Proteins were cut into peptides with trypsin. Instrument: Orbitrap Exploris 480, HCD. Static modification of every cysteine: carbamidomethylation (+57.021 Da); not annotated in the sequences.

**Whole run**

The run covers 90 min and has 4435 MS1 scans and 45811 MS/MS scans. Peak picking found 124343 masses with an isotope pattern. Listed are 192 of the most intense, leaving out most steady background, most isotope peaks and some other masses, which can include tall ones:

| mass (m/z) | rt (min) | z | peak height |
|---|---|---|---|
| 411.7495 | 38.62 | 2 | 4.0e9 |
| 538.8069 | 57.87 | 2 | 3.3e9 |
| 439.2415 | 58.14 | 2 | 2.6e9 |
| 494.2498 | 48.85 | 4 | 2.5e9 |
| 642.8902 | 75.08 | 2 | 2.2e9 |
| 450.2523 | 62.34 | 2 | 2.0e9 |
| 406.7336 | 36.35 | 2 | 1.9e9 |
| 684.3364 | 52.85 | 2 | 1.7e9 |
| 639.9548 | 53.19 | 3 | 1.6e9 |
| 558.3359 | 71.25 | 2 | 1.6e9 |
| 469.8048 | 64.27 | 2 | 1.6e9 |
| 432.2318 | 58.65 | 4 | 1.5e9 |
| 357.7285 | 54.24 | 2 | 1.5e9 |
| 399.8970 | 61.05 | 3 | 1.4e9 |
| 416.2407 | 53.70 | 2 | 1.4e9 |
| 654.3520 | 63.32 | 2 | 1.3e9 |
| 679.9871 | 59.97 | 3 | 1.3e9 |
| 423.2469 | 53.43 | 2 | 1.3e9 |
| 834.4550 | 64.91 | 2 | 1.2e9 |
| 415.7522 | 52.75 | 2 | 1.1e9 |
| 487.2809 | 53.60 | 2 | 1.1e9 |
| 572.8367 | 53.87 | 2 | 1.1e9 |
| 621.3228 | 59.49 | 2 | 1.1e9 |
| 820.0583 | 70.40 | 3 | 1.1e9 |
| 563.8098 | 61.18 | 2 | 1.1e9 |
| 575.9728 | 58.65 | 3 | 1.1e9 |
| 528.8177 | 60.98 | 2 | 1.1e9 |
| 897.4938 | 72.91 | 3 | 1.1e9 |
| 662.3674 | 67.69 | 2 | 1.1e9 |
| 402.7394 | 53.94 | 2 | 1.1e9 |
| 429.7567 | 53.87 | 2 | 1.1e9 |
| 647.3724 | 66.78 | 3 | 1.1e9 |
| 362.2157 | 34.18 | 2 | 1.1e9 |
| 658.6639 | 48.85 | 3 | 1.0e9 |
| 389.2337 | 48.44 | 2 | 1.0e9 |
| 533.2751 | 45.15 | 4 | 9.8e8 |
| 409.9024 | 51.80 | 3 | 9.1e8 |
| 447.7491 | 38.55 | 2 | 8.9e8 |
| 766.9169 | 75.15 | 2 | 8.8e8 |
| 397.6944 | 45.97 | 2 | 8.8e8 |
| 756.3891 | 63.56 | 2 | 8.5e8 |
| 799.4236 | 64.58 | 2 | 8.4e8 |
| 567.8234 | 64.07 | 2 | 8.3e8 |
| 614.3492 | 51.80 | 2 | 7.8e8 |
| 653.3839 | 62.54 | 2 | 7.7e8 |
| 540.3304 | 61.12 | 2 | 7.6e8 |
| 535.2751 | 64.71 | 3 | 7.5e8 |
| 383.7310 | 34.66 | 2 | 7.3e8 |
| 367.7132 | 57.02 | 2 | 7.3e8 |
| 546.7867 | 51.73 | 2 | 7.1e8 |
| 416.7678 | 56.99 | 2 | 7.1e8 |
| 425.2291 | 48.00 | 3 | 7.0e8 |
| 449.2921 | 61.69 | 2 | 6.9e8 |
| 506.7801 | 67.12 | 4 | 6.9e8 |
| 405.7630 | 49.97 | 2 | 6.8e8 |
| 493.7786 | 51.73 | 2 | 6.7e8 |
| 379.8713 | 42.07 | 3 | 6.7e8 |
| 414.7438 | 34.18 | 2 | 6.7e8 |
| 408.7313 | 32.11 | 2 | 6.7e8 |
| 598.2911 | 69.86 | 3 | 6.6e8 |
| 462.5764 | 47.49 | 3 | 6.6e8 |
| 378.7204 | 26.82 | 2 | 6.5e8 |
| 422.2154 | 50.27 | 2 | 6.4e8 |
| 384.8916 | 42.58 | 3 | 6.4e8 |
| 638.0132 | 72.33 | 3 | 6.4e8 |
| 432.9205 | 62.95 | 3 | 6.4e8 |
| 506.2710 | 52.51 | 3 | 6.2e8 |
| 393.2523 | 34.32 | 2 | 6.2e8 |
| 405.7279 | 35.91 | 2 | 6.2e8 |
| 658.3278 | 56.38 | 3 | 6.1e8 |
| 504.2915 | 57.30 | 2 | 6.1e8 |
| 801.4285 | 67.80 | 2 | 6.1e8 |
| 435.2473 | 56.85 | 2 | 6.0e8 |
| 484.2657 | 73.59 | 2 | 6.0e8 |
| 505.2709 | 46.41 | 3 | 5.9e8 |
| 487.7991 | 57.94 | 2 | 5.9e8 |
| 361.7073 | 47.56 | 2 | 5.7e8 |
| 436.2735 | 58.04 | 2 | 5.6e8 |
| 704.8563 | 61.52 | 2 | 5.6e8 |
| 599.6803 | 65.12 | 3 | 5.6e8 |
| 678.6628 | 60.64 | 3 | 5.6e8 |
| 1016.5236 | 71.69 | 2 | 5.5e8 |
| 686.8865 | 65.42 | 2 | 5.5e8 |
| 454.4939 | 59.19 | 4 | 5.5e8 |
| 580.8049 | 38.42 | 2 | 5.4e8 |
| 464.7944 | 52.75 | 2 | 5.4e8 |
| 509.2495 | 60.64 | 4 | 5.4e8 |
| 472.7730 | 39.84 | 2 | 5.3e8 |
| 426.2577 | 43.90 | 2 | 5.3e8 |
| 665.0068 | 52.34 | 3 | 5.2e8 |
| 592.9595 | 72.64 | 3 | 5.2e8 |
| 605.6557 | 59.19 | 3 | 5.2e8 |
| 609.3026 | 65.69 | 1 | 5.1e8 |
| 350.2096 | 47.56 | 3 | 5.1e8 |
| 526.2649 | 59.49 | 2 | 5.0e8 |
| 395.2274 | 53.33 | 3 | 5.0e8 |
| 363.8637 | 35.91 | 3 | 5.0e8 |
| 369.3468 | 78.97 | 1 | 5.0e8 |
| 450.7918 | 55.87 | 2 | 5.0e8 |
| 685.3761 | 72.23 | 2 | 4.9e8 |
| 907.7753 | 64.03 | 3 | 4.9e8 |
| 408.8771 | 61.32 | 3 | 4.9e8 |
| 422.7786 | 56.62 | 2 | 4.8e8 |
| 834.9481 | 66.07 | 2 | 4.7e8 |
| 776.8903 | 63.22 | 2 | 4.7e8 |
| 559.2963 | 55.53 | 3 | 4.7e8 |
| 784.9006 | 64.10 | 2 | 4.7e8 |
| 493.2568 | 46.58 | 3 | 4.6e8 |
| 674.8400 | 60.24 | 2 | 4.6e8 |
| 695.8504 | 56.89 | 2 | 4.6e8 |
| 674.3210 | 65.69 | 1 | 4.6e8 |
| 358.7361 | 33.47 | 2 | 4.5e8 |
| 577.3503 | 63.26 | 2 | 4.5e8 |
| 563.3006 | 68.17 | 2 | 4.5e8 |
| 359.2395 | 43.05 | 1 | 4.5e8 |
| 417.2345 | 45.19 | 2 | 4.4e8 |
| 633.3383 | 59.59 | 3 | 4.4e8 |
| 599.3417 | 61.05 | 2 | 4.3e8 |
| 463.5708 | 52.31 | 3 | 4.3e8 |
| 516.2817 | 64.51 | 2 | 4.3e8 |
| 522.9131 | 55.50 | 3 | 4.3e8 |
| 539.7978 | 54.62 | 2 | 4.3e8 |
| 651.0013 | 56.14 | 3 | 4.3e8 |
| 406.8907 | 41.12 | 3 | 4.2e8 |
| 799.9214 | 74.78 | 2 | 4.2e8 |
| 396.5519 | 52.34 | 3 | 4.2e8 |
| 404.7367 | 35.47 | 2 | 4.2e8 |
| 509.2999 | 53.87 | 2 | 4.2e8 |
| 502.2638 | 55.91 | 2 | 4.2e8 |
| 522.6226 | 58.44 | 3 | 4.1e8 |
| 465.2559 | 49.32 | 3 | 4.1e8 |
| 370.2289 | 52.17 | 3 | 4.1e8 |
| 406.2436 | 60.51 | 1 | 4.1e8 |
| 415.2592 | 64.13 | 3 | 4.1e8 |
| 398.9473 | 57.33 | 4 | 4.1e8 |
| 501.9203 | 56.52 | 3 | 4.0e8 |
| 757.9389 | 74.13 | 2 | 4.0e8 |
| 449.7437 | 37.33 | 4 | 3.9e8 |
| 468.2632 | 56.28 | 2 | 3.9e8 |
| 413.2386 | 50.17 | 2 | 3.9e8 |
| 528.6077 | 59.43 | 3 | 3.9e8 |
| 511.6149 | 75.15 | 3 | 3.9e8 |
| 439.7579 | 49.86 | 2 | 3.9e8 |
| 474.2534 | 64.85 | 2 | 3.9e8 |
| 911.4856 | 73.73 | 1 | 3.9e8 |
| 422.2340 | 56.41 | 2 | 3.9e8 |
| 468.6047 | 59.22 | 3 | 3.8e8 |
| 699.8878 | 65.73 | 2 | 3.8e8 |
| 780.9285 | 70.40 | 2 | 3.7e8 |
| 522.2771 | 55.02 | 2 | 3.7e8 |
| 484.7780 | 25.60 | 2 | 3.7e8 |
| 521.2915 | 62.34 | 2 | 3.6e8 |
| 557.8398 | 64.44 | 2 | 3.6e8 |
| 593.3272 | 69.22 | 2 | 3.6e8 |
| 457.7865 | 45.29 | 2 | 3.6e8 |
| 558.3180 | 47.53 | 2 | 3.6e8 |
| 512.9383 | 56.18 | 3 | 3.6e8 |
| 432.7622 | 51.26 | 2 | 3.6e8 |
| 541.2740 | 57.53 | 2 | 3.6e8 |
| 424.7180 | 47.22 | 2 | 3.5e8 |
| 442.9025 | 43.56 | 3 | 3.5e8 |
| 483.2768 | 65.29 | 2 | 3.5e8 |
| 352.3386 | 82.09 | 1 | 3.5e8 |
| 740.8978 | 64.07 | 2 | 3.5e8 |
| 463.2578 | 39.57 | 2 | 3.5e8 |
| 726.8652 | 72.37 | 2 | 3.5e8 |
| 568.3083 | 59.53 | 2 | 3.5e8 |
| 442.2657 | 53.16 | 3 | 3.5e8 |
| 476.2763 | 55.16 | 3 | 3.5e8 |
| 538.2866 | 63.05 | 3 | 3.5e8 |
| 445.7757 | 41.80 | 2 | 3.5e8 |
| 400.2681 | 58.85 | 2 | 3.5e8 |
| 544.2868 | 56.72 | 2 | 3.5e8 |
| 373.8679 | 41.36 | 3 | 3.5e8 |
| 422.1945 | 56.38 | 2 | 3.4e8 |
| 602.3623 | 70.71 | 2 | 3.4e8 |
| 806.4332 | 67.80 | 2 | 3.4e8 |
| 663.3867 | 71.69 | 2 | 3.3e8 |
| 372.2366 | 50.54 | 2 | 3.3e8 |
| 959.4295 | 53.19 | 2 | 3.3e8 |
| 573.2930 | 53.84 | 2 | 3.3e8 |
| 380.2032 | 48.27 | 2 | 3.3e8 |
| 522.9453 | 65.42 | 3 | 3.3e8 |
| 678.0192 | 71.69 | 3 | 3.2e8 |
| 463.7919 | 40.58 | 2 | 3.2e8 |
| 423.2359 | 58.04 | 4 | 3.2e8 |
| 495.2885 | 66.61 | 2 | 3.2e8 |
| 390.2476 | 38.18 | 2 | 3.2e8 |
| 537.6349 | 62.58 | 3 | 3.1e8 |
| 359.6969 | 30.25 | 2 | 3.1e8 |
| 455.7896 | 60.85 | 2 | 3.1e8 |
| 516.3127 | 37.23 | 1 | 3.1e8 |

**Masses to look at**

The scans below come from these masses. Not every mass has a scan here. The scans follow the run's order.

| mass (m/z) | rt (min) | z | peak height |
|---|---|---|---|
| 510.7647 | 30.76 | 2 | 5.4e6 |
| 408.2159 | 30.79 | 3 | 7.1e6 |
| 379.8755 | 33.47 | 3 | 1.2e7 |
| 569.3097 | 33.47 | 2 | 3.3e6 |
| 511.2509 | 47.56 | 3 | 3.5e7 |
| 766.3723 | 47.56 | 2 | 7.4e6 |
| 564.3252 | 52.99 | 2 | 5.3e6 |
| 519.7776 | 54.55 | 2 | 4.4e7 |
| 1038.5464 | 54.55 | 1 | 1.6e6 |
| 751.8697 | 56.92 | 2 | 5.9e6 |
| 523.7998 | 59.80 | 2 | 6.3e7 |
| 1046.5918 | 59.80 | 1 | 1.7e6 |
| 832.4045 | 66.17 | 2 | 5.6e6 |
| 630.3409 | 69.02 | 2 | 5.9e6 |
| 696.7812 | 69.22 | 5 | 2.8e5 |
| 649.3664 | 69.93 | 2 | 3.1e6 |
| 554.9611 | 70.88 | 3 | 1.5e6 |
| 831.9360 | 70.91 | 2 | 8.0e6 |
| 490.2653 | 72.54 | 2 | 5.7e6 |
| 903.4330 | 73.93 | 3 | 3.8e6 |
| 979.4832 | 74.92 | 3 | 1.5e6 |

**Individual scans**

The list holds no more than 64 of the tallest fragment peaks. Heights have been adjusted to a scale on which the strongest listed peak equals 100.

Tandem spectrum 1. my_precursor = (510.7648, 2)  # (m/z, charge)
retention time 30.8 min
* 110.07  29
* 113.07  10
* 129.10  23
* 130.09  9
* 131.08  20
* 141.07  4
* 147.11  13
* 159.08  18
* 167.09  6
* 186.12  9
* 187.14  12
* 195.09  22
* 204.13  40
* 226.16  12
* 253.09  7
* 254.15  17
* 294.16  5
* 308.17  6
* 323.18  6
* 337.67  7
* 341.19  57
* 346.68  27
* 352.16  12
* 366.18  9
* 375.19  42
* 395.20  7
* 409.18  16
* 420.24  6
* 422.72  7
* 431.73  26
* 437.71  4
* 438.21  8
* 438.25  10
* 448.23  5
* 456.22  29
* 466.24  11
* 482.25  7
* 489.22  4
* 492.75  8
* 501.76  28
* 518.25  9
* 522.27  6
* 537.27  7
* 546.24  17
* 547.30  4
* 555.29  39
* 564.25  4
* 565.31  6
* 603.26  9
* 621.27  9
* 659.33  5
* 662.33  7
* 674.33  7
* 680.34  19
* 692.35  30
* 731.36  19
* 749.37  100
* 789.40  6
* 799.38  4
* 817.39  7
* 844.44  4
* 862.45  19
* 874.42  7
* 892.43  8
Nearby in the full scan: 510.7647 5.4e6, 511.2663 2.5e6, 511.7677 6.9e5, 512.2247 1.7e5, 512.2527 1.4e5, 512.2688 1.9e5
Fragment annotation: nothing assigned
Candidate sequences: no peptide assigned

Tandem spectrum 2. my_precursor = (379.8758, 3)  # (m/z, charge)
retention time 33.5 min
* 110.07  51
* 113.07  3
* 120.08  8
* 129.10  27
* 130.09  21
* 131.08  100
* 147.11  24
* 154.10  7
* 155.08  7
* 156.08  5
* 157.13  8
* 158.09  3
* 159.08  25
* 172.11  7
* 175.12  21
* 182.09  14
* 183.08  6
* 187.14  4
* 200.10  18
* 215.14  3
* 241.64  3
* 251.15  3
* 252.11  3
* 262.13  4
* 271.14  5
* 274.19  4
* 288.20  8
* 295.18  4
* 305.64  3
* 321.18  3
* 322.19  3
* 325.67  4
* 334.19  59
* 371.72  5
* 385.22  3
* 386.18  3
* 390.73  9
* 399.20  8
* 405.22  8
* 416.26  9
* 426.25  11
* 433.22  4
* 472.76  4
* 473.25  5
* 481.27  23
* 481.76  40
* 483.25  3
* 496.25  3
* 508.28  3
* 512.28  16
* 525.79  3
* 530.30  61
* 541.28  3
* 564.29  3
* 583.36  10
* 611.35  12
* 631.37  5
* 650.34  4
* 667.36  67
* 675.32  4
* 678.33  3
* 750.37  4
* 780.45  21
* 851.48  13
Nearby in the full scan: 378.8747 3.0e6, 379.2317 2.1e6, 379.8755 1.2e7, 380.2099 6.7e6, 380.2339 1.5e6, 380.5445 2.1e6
Fragment annotation: 175.12 [y1], 288.20 [y2], 416.26 [y3], 530.30 [y4], 667.36 [y5], 334.19 [y5²⁺], 780.45 [y6], 390.73 [y6²⁺], 851.48 [y7], 426.25 [y7²⁺], 525.79 [y9²⁺], 159.08 [b2], 158.09 [y1-NH3], 650.34 [y5-NH3], 325.67 [y5-NH3²⁺], 481.76 [y8-NH3²⁺], 473.25 [b9-H2O²⁺], 131.08 [a2], 172.11 [int. AQ-CO], 200.10 [int. AQ], 251.15 [int. IH], 252.11 [int. HN], 271.14 [int. AQA], 322.19 [int. AIH], 110.07 [imm H]
Candidate sequences: {"SAQAIHNQIR": 0.99}

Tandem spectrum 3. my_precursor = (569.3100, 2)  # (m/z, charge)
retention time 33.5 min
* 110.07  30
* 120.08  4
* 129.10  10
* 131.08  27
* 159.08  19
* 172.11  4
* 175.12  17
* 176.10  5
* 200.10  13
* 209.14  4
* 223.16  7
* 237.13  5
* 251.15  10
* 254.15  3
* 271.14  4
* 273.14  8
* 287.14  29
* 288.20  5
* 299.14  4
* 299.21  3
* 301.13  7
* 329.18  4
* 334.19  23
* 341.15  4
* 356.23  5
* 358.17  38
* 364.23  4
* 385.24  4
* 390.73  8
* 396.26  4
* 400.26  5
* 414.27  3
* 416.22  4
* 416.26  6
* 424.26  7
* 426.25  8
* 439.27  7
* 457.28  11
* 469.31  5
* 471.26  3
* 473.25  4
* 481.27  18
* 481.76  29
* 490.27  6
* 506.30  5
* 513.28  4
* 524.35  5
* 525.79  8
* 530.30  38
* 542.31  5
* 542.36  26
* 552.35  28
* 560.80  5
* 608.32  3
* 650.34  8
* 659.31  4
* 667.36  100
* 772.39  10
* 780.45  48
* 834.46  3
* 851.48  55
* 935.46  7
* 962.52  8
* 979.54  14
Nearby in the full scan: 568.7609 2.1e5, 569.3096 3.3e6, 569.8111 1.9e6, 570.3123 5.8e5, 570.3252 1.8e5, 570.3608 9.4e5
Same neutral mass as scan 2, in a different charge state and at about the same time. Shared peaks include scan 2's y4, y5, y5²⁺, y6, y6²⁺, y7, y7²⁺ and y9²⁺.
Fragment annotation: 175.12 [y1], 288.20 [y2], 416.26 [y3], 530.30 [y4], 667.36 [y5], 334.19 [y5²⁺], 780.45 [y6], 390.73 [y6²⁺], 851.48 [y7], 426.25 [y7²⁺], 979.54 [y8], 490.27 [y8²⁺], 525.79 [y9²⁺], 159.08 [b2], 287.14 [b3], 358.17 [b4], 471.26 [b5], 608.32 [b6], 513.28 [y4-NH3], 650.34 [y5-NH3], 834.46 [y7-NH3], 962.52 [y8-NH3], 481.76 [y8-NH3²⁺], 341.15 [b4-NH3], 473.25 [b9-H2O²⁺], 131.08 [a2], 560.80 [precursor-NH3²⁺], 172.11 [int. AQ-CO], 200.10 [int. AQ], 223.16 [int. IH-CO], 251.15 [int. IH], 271.14 [int. AQA], 110.07 [imm H]
Candidate sequences: {"SAQAIHNQIR": 0.99}

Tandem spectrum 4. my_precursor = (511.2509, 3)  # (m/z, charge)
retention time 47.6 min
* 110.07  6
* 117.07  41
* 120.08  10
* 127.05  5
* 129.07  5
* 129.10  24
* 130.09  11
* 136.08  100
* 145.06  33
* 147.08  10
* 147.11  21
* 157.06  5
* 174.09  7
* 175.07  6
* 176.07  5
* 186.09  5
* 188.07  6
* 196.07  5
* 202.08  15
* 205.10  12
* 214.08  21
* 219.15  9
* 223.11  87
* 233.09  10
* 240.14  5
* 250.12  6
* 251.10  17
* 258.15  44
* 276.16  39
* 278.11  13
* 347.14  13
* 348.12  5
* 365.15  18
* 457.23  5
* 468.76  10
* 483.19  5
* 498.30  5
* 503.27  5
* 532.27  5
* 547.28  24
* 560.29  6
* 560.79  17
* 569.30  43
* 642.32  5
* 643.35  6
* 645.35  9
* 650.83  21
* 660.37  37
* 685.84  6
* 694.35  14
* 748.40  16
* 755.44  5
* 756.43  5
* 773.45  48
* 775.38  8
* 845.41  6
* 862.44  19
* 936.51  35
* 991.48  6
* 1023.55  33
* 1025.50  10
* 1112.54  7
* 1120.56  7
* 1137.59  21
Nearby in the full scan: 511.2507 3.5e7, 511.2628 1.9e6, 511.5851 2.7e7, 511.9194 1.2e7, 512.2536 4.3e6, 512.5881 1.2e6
Fragment annotation: 147.11 [y1], 276.16 [y2], 547.28 [y4], 660.37 [y5], 773.45 [y6], 936.51 [y7], 468.76 [y7²⁺], 1023.55 [y8], 1137.59 [y9], 569.30 [y9²⁺], 650.83 [y10²⁺], 694.35 [y11²⁺], 145.06 [b2], 129.10 [y1-H2O], 130.09 [y1-NH3], 258.15 [y2-H2O], 755.44 [y6-H2O], 503.27 [y8-H2O²⁺], 1120.56 [y9-NH3], 560.29 [y9-H2O²⁺], 560.79 [y9-NH3²⁺], 642.32 [y10-NH3²⁺], 685.84 [y11-NH3²⁺], 127.05 [b2-H2O], 214.08 [b3-H2O], 117.07 [a2], 147.08 [int. SS-CO], 157.06 [int. SS-H2O], 174.09 [int. NS-CO], 175.07 [int. SS], 202.08 [int. NS], 223.11 [int. SY-CO], 233.09 [int. SY-H2O], 250.12 [int. YN-CO], 251.10 [int. SY], 278.11 [int. YN], 347.14 [int. SYN-H2O], 365.15 [int. SYN], 498.30 [int. LIRD], 136.08 [imm Y]
Candidate sequences: {"GSSYNSYLIRDEK": 0.99}

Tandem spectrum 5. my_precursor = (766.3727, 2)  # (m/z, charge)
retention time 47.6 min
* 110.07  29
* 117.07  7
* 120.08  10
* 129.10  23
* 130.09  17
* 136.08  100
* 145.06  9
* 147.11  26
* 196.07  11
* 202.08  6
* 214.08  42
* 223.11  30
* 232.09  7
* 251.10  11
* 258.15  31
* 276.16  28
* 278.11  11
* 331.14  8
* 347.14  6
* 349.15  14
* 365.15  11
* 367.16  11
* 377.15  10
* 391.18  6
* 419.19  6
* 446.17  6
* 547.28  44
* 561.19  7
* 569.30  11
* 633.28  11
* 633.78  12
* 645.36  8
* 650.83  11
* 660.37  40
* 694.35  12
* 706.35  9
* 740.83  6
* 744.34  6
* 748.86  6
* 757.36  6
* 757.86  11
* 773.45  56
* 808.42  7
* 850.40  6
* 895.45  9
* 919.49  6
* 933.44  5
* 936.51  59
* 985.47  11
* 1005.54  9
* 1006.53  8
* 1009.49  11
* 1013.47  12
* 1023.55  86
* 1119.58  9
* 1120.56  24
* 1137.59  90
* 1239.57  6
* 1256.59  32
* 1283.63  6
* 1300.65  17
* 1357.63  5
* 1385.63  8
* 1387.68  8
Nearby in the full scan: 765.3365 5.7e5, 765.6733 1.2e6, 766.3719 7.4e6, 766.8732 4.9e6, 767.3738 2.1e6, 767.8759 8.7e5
Same neutral mass as scan 4, in a different charge state and at about the same time. The peaks in common include that scan's y5, y6, y7, y8, y9, y9²⁺, y10²⁺ and y11²⁺.
Fragment annotation: 147.11 [y1], 276.16 [y2], 391.18 [y3], 547.28 [y4], 660.37 [y5], 773.45 [y6], 936.51 [y7], 1023.55 [y8], 1137.59 [y9], 569.30 [y9²⁺], 1300.65 [y10], 650.83 [y10²⁺], 1387.68 [y11], 694.35 [y11²⁺], 145.06 [b2], 232.09 [b3], 1256.59 [b11], 1385.63 [b12], 129.10 [y1-H2O], 130.09 [y1-NH3], 258.15 [y2-H2O], 919.49 [y7-NH3], 1005.54 [y8-H2O], 1006.53 [y8-NH3], 1119.58 [y9-H2O], 1120.56 [y9-NH3], 1283.63 [y10-NH3], 214.08 [b3-H2O], 377.15 [b4-H2O], 1239.57 [b11-NH3], 117.07 [a2], 1357.63 [a12], 757.36 [precursor-H2O²⁺], 757.86 [precursor-NH3²⁺], 202.08 [int. NS], 223.11 [int. SY-CO], 251.10 [int. SY], 278.11 [int. YN], 347.14 [int. SYN-H2O], 365.15 [int. SYN], 136.08 [imm Y]
Candidate sequences: {"GSSYNSYLIRDEK": 0.99}

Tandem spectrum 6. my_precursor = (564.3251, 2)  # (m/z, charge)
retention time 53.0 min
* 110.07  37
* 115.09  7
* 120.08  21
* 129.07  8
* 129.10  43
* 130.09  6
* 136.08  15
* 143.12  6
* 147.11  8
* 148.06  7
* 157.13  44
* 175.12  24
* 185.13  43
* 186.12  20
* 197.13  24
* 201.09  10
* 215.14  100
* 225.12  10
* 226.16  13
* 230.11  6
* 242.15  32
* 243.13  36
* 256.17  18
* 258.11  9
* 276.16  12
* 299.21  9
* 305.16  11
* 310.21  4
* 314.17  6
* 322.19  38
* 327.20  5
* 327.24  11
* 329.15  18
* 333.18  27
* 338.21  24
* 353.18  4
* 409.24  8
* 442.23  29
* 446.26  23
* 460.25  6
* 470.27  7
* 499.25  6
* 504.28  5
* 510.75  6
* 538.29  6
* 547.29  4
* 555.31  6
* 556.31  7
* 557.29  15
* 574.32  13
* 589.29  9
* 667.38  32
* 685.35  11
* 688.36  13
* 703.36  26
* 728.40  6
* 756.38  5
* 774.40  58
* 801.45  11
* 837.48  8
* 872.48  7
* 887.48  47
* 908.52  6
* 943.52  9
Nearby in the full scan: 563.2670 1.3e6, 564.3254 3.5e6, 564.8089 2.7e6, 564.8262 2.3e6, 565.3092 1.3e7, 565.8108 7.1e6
Fragment annotation: 147.11 [y1], 460.25 [y4], 589.29 [y5], 688.36 [y6], 801.45 [y7], 872.48 [y8], 943.52 [y9], 185.13 [b2], 256.17 [b3], 327.20 [b4], 129.10 [y1-H2O], 130.09 [y1-NH3], 157.13 [a2], 299.21 [a4], 555.31 [precursor-H2O²⁺]
Candidate sequences: {"ALAALVENAQK": 0.99}

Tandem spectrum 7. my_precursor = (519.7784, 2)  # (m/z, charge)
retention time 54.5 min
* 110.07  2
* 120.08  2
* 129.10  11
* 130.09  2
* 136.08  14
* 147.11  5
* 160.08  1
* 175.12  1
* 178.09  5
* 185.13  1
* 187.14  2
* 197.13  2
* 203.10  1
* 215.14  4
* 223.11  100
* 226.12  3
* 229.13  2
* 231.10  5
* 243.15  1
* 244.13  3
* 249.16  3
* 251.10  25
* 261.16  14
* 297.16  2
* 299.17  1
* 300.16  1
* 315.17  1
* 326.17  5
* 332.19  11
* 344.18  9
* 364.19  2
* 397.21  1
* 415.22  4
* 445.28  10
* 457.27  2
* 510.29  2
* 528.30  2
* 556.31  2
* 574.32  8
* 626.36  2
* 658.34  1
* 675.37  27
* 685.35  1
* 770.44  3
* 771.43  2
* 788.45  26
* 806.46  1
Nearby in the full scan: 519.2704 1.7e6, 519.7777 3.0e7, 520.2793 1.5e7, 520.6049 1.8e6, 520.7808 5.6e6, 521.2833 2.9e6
Fragment annotation: 147.11 [y1], 261.16 [y2], 332.19 [y3], 445.28 [y4], 574.32 [y5], 675.37 [y6], 788.45 [y7], 251.10 [b2], 364.19 [b3], 129.10 [y1-H2O], 130.09 [y1-NH3], 244.13 [y2-NH3], 315.17 [y3-NH3], 556.31 [y5-H2O], 658.34 [y6-NH3], 770.44 [y7-H2O], 771.43 [y7-NH3], 223.11 [a2], 185.13 [int. LA], 187.14 [int. LT-CO], 197.13 [int. LT-H2O], 203.10 [int. TE-CO], 215.14 [int. LT], 231.10 [int. TE], 299.17 [int. LAN], 326.17 [int. LTE-H2O], 344.18 [int. LTE], 415.22 [int. TELA], 457.27 [int. LTEL], 136.08 [imm Y]
Candidate sequences: {"SYLTELANK": 0.99}

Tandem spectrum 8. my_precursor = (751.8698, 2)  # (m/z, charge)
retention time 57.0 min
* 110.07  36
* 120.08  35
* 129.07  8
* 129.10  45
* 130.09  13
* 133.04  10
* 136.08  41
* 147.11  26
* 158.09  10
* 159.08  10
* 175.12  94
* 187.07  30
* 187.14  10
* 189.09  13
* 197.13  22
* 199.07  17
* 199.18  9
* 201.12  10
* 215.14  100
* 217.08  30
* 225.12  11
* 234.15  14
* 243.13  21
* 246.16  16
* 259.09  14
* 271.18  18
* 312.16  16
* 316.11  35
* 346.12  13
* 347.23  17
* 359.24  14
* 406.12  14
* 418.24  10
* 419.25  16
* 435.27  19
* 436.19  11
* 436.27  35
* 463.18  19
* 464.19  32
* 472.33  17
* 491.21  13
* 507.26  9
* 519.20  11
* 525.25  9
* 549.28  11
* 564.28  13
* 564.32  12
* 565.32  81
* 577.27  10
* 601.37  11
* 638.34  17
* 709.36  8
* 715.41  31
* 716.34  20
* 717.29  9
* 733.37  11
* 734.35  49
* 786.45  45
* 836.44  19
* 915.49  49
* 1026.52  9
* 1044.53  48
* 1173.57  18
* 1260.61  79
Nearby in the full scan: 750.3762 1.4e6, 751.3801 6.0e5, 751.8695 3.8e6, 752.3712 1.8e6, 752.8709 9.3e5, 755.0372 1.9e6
Fragment annotation: 175.12 [y1], 246.16 [y2], 359.24 [y3], 472.33 [y4], 601.37 [y5], 715.41 [y6], 786.45 [y7], 915.49 [y8], 1044.53 [y9], 1173.57 [y10], 1260.61 [y11], 243.13 [b2], 717.29 [b6], 158.09 [y1-NH3], 1026.52 [y9-H2O], 225.12 [b2-H2O], 312.16 [b3-H2O], 215.14 [a2], 346.12 [int. SEE]
Candidate sequences: {"EISEEEANELLAR": 0.99}

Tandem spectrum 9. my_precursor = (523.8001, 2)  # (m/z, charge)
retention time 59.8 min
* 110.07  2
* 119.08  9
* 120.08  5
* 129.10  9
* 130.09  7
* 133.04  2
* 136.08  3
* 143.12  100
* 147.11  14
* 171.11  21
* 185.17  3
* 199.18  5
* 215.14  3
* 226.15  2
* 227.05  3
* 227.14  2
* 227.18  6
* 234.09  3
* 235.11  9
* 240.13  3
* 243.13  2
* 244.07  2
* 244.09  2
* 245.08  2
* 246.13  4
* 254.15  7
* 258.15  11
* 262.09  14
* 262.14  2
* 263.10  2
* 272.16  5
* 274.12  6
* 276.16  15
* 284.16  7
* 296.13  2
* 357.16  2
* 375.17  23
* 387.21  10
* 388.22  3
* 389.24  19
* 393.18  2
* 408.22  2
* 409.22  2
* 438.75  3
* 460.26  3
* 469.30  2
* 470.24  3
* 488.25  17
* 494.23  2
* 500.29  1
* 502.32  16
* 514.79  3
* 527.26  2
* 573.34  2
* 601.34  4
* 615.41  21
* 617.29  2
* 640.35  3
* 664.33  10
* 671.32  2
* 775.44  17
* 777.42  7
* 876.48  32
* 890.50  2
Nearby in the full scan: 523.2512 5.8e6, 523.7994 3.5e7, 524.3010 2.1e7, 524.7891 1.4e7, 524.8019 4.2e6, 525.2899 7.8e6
Fragment annotation: 147.11 [y1], 276.16 [y2], 389.24 [y3], 502.32 [y4], 615.41 [y5], 775.44 [y6], 388.22 [y6²⁺], 876.48 [y7], 438.75 [y7²⁺], 171.11 [b2], 272.16 [b3], 129.10 [y1-H2O], 130.09 [y1-NH3], 258.15 [y2-H2O], 254.15 [b3-H2O], 527.26 [b5-H2O], 640.35 [b6-H2O], 143.12 [a2], 514.79 [precursor-H2O²⁺], 199.18 [int. LL-CO], 215.14 [int. IT], 227.18 [int. LL], 234.09 [int. TC-CO], 243.13 [int. IE], 244.07 [int. TC-H2O], 246.13 [int. CL-CO], 262.09 [int. TC], 274.12 [int. CL], 357.16 [int. ITC-H2O], 375.17 [int. ITC], 387.21 [int. CLL], 469.30 [int. LLIE], 488.25 [int. ITCL], 500.29 [int. CLLI], 133.04 [imm C(cam)]
Candidate sequences: {"GITCLLIEK": 0.99}

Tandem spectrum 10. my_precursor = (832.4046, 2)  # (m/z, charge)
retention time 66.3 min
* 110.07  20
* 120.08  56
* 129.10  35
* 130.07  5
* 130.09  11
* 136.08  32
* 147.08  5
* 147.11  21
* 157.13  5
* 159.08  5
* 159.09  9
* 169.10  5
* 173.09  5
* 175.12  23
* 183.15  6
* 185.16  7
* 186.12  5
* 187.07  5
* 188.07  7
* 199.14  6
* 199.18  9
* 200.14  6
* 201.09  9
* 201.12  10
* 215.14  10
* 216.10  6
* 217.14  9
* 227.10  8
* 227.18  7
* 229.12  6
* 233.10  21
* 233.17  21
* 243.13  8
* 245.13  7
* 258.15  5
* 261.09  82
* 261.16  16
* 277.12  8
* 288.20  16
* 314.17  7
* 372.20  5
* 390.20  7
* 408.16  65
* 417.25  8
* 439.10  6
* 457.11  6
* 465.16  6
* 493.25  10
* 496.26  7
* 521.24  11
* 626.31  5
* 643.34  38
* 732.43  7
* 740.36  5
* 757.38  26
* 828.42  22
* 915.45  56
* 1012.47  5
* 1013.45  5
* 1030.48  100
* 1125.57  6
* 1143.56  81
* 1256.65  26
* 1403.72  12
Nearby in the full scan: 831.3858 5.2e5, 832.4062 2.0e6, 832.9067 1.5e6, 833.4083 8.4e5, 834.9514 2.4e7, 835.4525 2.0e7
Fragment annotation: 175.12 [y1], 288.20 [y2], 417.25 [y3], 643.34 [y5], 757.38 [y6], 828.42 [y7], 915.45 [y8], 1030.48 [y9], 1143.56 [y10], 1256.65 [y11], 1403.72 [y12], 261.09 [b2], 408.16 [b3], 521.24 [b4], 626.31 [y5-NH3], 740.36 [y6-NH3], 1012.47 [y9-H2O], 1013.45 [y9-NH3], 233.10 [a2], 493.25 [a4], 159.08 [int. SA], 199.18 [int. LL-CO], 201.12 [int. LD-CO], 215.14 [int. EI-CO], 227.10 [int. PE], 227.18 [int. LL], 229.12 [int. LD], 233.17 [int. FL-CO], 243.13 [int. EI], 261.16 [int. FL], 277.12 [int. EF], 372.20 [int. EFL-H2O], 390.20 [int. EFL], 120.08 [imm F]
Candidate sequences: {"MEFLLDSANPEEIR": 0.99}

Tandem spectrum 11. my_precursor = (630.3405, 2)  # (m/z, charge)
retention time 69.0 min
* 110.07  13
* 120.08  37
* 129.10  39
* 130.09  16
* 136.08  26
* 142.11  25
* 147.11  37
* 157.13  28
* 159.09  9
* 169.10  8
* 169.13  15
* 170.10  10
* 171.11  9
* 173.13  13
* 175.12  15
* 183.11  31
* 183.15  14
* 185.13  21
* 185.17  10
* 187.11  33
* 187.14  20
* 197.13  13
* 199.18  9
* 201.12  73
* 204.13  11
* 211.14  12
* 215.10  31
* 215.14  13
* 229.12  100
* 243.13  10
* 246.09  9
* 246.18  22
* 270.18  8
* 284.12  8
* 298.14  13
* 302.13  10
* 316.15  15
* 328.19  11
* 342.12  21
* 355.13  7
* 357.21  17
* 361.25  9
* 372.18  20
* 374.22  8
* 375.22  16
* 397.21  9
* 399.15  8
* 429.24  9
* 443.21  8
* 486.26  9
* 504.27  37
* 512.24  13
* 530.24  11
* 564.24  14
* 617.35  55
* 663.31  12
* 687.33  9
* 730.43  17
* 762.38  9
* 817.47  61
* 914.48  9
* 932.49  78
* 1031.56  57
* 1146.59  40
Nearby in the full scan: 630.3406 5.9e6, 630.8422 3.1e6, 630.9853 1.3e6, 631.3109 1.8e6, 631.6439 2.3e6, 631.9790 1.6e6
Fragment annotation: 147.11 [y1], 246.18 [y2], 375.22 [y3], 504.27 [y4], 617.35 [y5], 730.43 [y6], 817.47 [y7], 932.49 [y8], 1031.56 [y9], 1146.59 [y10], 229.12 [b2], 328.19 [b3], 443.21 [b4], 530.24 [b5], 129.10 [y1-H2O], 130.09 [y1-NH3], 357.21 [y3-H2O], 486.26 [y4-H2O], 914.48 [y8-H2O], 512.24 [b5-H2O], 201.12 [a2], 187.11 [int. DV-CO], 215.10 [int. DV], 215.14 [int. IE-CO], 243.13 [int. IE], 284.12 [int. VDS-H2O], 298.14 [int. DSI-H2O], 302.13 [int. VDS], 316.15 [int. DSI], 372.18 [int. IEE], 429.24 [int. DSII]
Candidate sequences: {"LDVDSIIEEVK": 0.99}

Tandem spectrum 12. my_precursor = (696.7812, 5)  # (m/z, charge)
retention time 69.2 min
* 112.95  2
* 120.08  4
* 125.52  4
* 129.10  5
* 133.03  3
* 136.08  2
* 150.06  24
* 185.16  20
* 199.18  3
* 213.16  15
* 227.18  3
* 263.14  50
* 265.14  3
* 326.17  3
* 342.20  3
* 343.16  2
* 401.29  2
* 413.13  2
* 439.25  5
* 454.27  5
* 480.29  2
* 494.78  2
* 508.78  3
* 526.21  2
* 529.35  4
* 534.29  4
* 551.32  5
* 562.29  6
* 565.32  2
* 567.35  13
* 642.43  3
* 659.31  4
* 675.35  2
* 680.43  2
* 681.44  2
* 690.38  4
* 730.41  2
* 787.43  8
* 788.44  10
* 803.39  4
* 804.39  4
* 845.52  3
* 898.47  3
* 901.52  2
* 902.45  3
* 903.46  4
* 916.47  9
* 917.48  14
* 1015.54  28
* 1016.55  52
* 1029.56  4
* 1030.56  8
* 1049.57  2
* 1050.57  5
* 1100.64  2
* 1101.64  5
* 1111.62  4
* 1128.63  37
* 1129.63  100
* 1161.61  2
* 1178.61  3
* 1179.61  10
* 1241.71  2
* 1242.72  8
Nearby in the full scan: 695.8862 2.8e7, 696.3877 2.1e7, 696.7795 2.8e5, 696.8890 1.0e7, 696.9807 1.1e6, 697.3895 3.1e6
Fragment annotation: nothing assigned
Candidate sequences: none found

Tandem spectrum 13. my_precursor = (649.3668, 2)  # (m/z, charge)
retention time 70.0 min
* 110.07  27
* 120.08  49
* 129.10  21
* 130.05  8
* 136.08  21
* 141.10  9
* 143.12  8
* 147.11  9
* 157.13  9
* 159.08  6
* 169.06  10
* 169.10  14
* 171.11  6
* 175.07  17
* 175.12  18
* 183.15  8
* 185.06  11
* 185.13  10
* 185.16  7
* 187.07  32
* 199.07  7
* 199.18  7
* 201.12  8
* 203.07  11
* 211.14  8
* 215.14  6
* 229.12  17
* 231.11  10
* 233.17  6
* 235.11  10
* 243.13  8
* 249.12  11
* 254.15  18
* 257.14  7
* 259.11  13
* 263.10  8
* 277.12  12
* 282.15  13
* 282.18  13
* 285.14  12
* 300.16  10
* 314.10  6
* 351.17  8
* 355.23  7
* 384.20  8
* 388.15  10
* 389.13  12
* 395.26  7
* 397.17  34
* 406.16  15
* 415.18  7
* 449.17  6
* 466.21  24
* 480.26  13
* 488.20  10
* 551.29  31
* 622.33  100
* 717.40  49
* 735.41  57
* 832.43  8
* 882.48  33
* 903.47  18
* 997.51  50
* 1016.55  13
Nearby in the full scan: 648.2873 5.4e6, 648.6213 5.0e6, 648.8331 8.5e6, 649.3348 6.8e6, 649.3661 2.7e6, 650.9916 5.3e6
Fragment annotation: 175.12 [y1], 717.40 [y6], 832.43 [y7], 903.47 [y8], 1016.55 [y9], 169.10 [b2], 282.18 [b3], 395.26 [b4], 141.10 [a2], 120.08 [imm F]
Candidate sequences: {"APLLADPLANFR": 0.99}
Probably co-isolated: EGIDFIAASFAR/2 at m/z 648.83, with 187.07 [b2], 300.16 [b3], 415.18 [b4], 480.26 [y4], 551.29 [y5], 622.33 [y6], 735.41 [y7], 882.48 [y8], 997.51 [y9]

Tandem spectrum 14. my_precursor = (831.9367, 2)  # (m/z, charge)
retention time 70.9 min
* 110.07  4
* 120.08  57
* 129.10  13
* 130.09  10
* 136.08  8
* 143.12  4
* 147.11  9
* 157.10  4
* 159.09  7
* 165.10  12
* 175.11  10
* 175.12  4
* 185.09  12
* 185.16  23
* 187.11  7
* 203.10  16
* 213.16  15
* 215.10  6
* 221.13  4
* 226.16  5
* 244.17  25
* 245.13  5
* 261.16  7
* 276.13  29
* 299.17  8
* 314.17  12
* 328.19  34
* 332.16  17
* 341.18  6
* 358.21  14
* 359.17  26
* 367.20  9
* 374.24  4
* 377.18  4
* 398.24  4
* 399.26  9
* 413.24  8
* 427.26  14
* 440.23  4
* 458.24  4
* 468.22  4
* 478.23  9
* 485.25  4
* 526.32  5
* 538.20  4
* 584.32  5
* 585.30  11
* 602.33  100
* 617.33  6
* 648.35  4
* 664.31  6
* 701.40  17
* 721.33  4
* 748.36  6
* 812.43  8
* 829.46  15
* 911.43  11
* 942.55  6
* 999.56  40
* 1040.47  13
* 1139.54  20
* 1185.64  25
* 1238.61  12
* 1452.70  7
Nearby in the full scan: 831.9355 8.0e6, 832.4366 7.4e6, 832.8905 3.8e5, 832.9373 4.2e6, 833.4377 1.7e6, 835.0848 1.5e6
Fragment annotation: 147.11 [y1], 244.17 [y2], 358.21 [y3], 602.33 [y5], 701.40 [y6], 829.46 [y7], 999.56 [y9], 1185.64 [y10], 203.10 [b2], 478.23 [b4], 664.31 [b5], 721.33 [b6], 129.10 [y1-H2O], 130.09 [y1-NH3], 226.16 [y2-H2O], 341.18 [y3-NH3], 585.30 [y5-NH3], 812.43 [y7-NH3], 185.09 [b2-H2O], 332.16 [b3-H2O], 175.11 [a2], 245.13 [int. PF], 276.13 [int. FQ], 299.17 [int. GIQ], 359.17 [int. PFN], 377.18 [int. TFQ], 398.24 [int. GIQV], 458.24 [int. VPFN], 485.25 [int. QWGI], 120.08 [imm F], 159.09 [imm W]
Candidate sequences: {"TTFQWGIQVPFNPK": 0.99}

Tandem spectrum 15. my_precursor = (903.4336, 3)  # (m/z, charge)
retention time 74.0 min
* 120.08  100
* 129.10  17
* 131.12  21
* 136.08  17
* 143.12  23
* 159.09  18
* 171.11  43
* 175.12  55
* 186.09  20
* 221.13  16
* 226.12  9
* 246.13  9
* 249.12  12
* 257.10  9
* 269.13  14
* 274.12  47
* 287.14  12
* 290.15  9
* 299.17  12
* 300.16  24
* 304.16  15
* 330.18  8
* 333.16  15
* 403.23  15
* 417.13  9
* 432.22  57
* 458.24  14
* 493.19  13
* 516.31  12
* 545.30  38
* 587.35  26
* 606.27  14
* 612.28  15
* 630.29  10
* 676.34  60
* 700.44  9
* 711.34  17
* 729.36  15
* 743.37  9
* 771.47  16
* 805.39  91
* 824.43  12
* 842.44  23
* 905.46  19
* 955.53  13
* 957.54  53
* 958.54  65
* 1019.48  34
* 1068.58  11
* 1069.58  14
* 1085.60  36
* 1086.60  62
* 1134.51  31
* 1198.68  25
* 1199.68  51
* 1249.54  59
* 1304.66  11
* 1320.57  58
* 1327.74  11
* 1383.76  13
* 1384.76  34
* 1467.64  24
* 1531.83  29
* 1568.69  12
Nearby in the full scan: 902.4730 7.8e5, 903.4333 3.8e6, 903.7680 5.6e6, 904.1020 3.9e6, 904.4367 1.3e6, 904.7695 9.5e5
Fragment annotation: 175.12 [y1], 304.16 [y2], 432.22 [y3], 545.30 [y4], 676.34 [y5], 805.39 [y6], 1019.48 [y8], 1134.51 [y9], 1249.54 [y10], 1320.57 [y11], 1467.64 [y12], 1568.69 [y13], 171.11 [b2], 300.16 [b3], 630.29 [b6], 729.36 [b7], 842.44 [b8], 955.53 [b9], 287.14 [y2-NH3], 612.28 [b6-H2O], 711.34 [b7-H2O], 824.43 [b8-H2O], 143.12 [a2], 186.09 [int. GQ], 221.13 [int. TF-CO], 249.12 [int. TF], 299.17 [int. LGQ], 417.13 [int. ADDD], 120.08 [imm F], 159.09 [imm W]
Candidate sequences: {"VAEWGSVLLGQTFADDDVEMIQER": 0.99}

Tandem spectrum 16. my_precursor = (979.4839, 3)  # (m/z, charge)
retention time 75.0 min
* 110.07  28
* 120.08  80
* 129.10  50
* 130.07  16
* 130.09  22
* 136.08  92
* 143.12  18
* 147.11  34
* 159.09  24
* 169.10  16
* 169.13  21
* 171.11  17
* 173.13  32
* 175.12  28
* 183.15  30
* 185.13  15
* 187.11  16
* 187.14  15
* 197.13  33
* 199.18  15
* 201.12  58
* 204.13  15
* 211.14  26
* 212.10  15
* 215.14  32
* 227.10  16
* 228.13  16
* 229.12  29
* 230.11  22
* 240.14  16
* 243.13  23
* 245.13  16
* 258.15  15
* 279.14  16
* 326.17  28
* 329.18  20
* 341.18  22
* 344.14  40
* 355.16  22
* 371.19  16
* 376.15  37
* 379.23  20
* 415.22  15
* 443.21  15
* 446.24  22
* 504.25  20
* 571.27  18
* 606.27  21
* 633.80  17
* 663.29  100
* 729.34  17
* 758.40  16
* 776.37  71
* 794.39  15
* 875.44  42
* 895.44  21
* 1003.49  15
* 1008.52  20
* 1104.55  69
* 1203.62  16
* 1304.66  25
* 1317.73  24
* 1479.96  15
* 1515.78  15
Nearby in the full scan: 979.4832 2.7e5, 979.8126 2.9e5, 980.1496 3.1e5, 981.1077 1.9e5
Fragment annotation: 147.11 [y1], 446.24 [y4], 606.27 [y5], 663.29 [y6], 776.37 [y7], 875.44 [y8], 1003.49 [y9], 1104.55 [y10], 1203.62 [y11], 1304.66 [y12], 229.12 [b2], 344.14 [b3], 443.21 [b4], 571.27 [b5], 729.34 [b7], 129.10 [y1-H2O], 130.09 [y1-NH3], 258.15 [y2-NH3], 201.12 [a2], 415.22 [a4], 143.12 [int. GL-CO], 169.10 [int. VS-H2O], 171.11 [int. GL], 185.13 [int. AL], 187.11 [int. VS], 187.14 [int. LT-CO], 197.13 [int. LT-H2O], 212.10 [int. TQ-H2O], 215.14 [int. LT], 228.13 [int. VQ], 230.11 [int. TQ], 329.18 [int. VTQ], 120.08 [imm F]
Candidate sequences: {"LDDVQSALDDFGVSGLTVTQVLGCGNQK": 0.99}

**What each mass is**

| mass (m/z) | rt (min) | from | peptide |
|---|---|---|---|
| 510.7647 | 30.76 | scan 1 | unknown |
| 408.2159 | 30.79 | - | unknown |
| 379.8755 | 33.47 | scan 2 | SAQAIHNQIR |
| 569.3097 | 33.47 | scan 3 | SAQAIHNQIR |
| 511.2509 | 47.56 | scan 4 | GSSYNSYLIRDEK |
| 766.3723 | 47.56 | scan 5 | GSSYNSYLIRDEK |
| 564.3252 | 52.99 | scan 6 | ALAALVENAQK |
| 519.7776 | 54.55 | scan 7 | SYLTELANK |
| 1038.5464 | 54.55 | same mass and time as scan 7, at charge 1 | SYLTELANK |
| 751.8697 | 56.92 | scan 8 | EISEEEANELLAR |
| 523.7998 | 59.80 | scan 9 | GITCLLIEK |
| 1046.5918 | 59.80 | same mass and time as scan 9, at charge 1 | GITCLLIEK |
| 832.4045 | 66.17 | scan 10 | MEFLLDSANPEEIR |
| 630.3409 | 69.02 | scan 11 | LDVDSIIEEVK |
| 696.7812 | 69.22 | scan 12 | unknown |
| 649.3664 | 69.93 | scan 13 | APLLADPLANFR |
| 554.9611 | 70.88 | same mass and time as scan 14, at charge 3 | TTFQWGIQVPFNPK |
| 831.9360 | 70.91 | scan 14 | TTFQWGIQVPFNPK |
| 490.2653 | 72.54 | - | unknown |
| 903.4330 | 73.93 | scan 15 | VAEWGSVLLGQTFADDDVEMIQER |
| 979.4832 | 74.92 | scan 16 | LDDVQSALDDFGVSGLTVTQVLGCGNQK |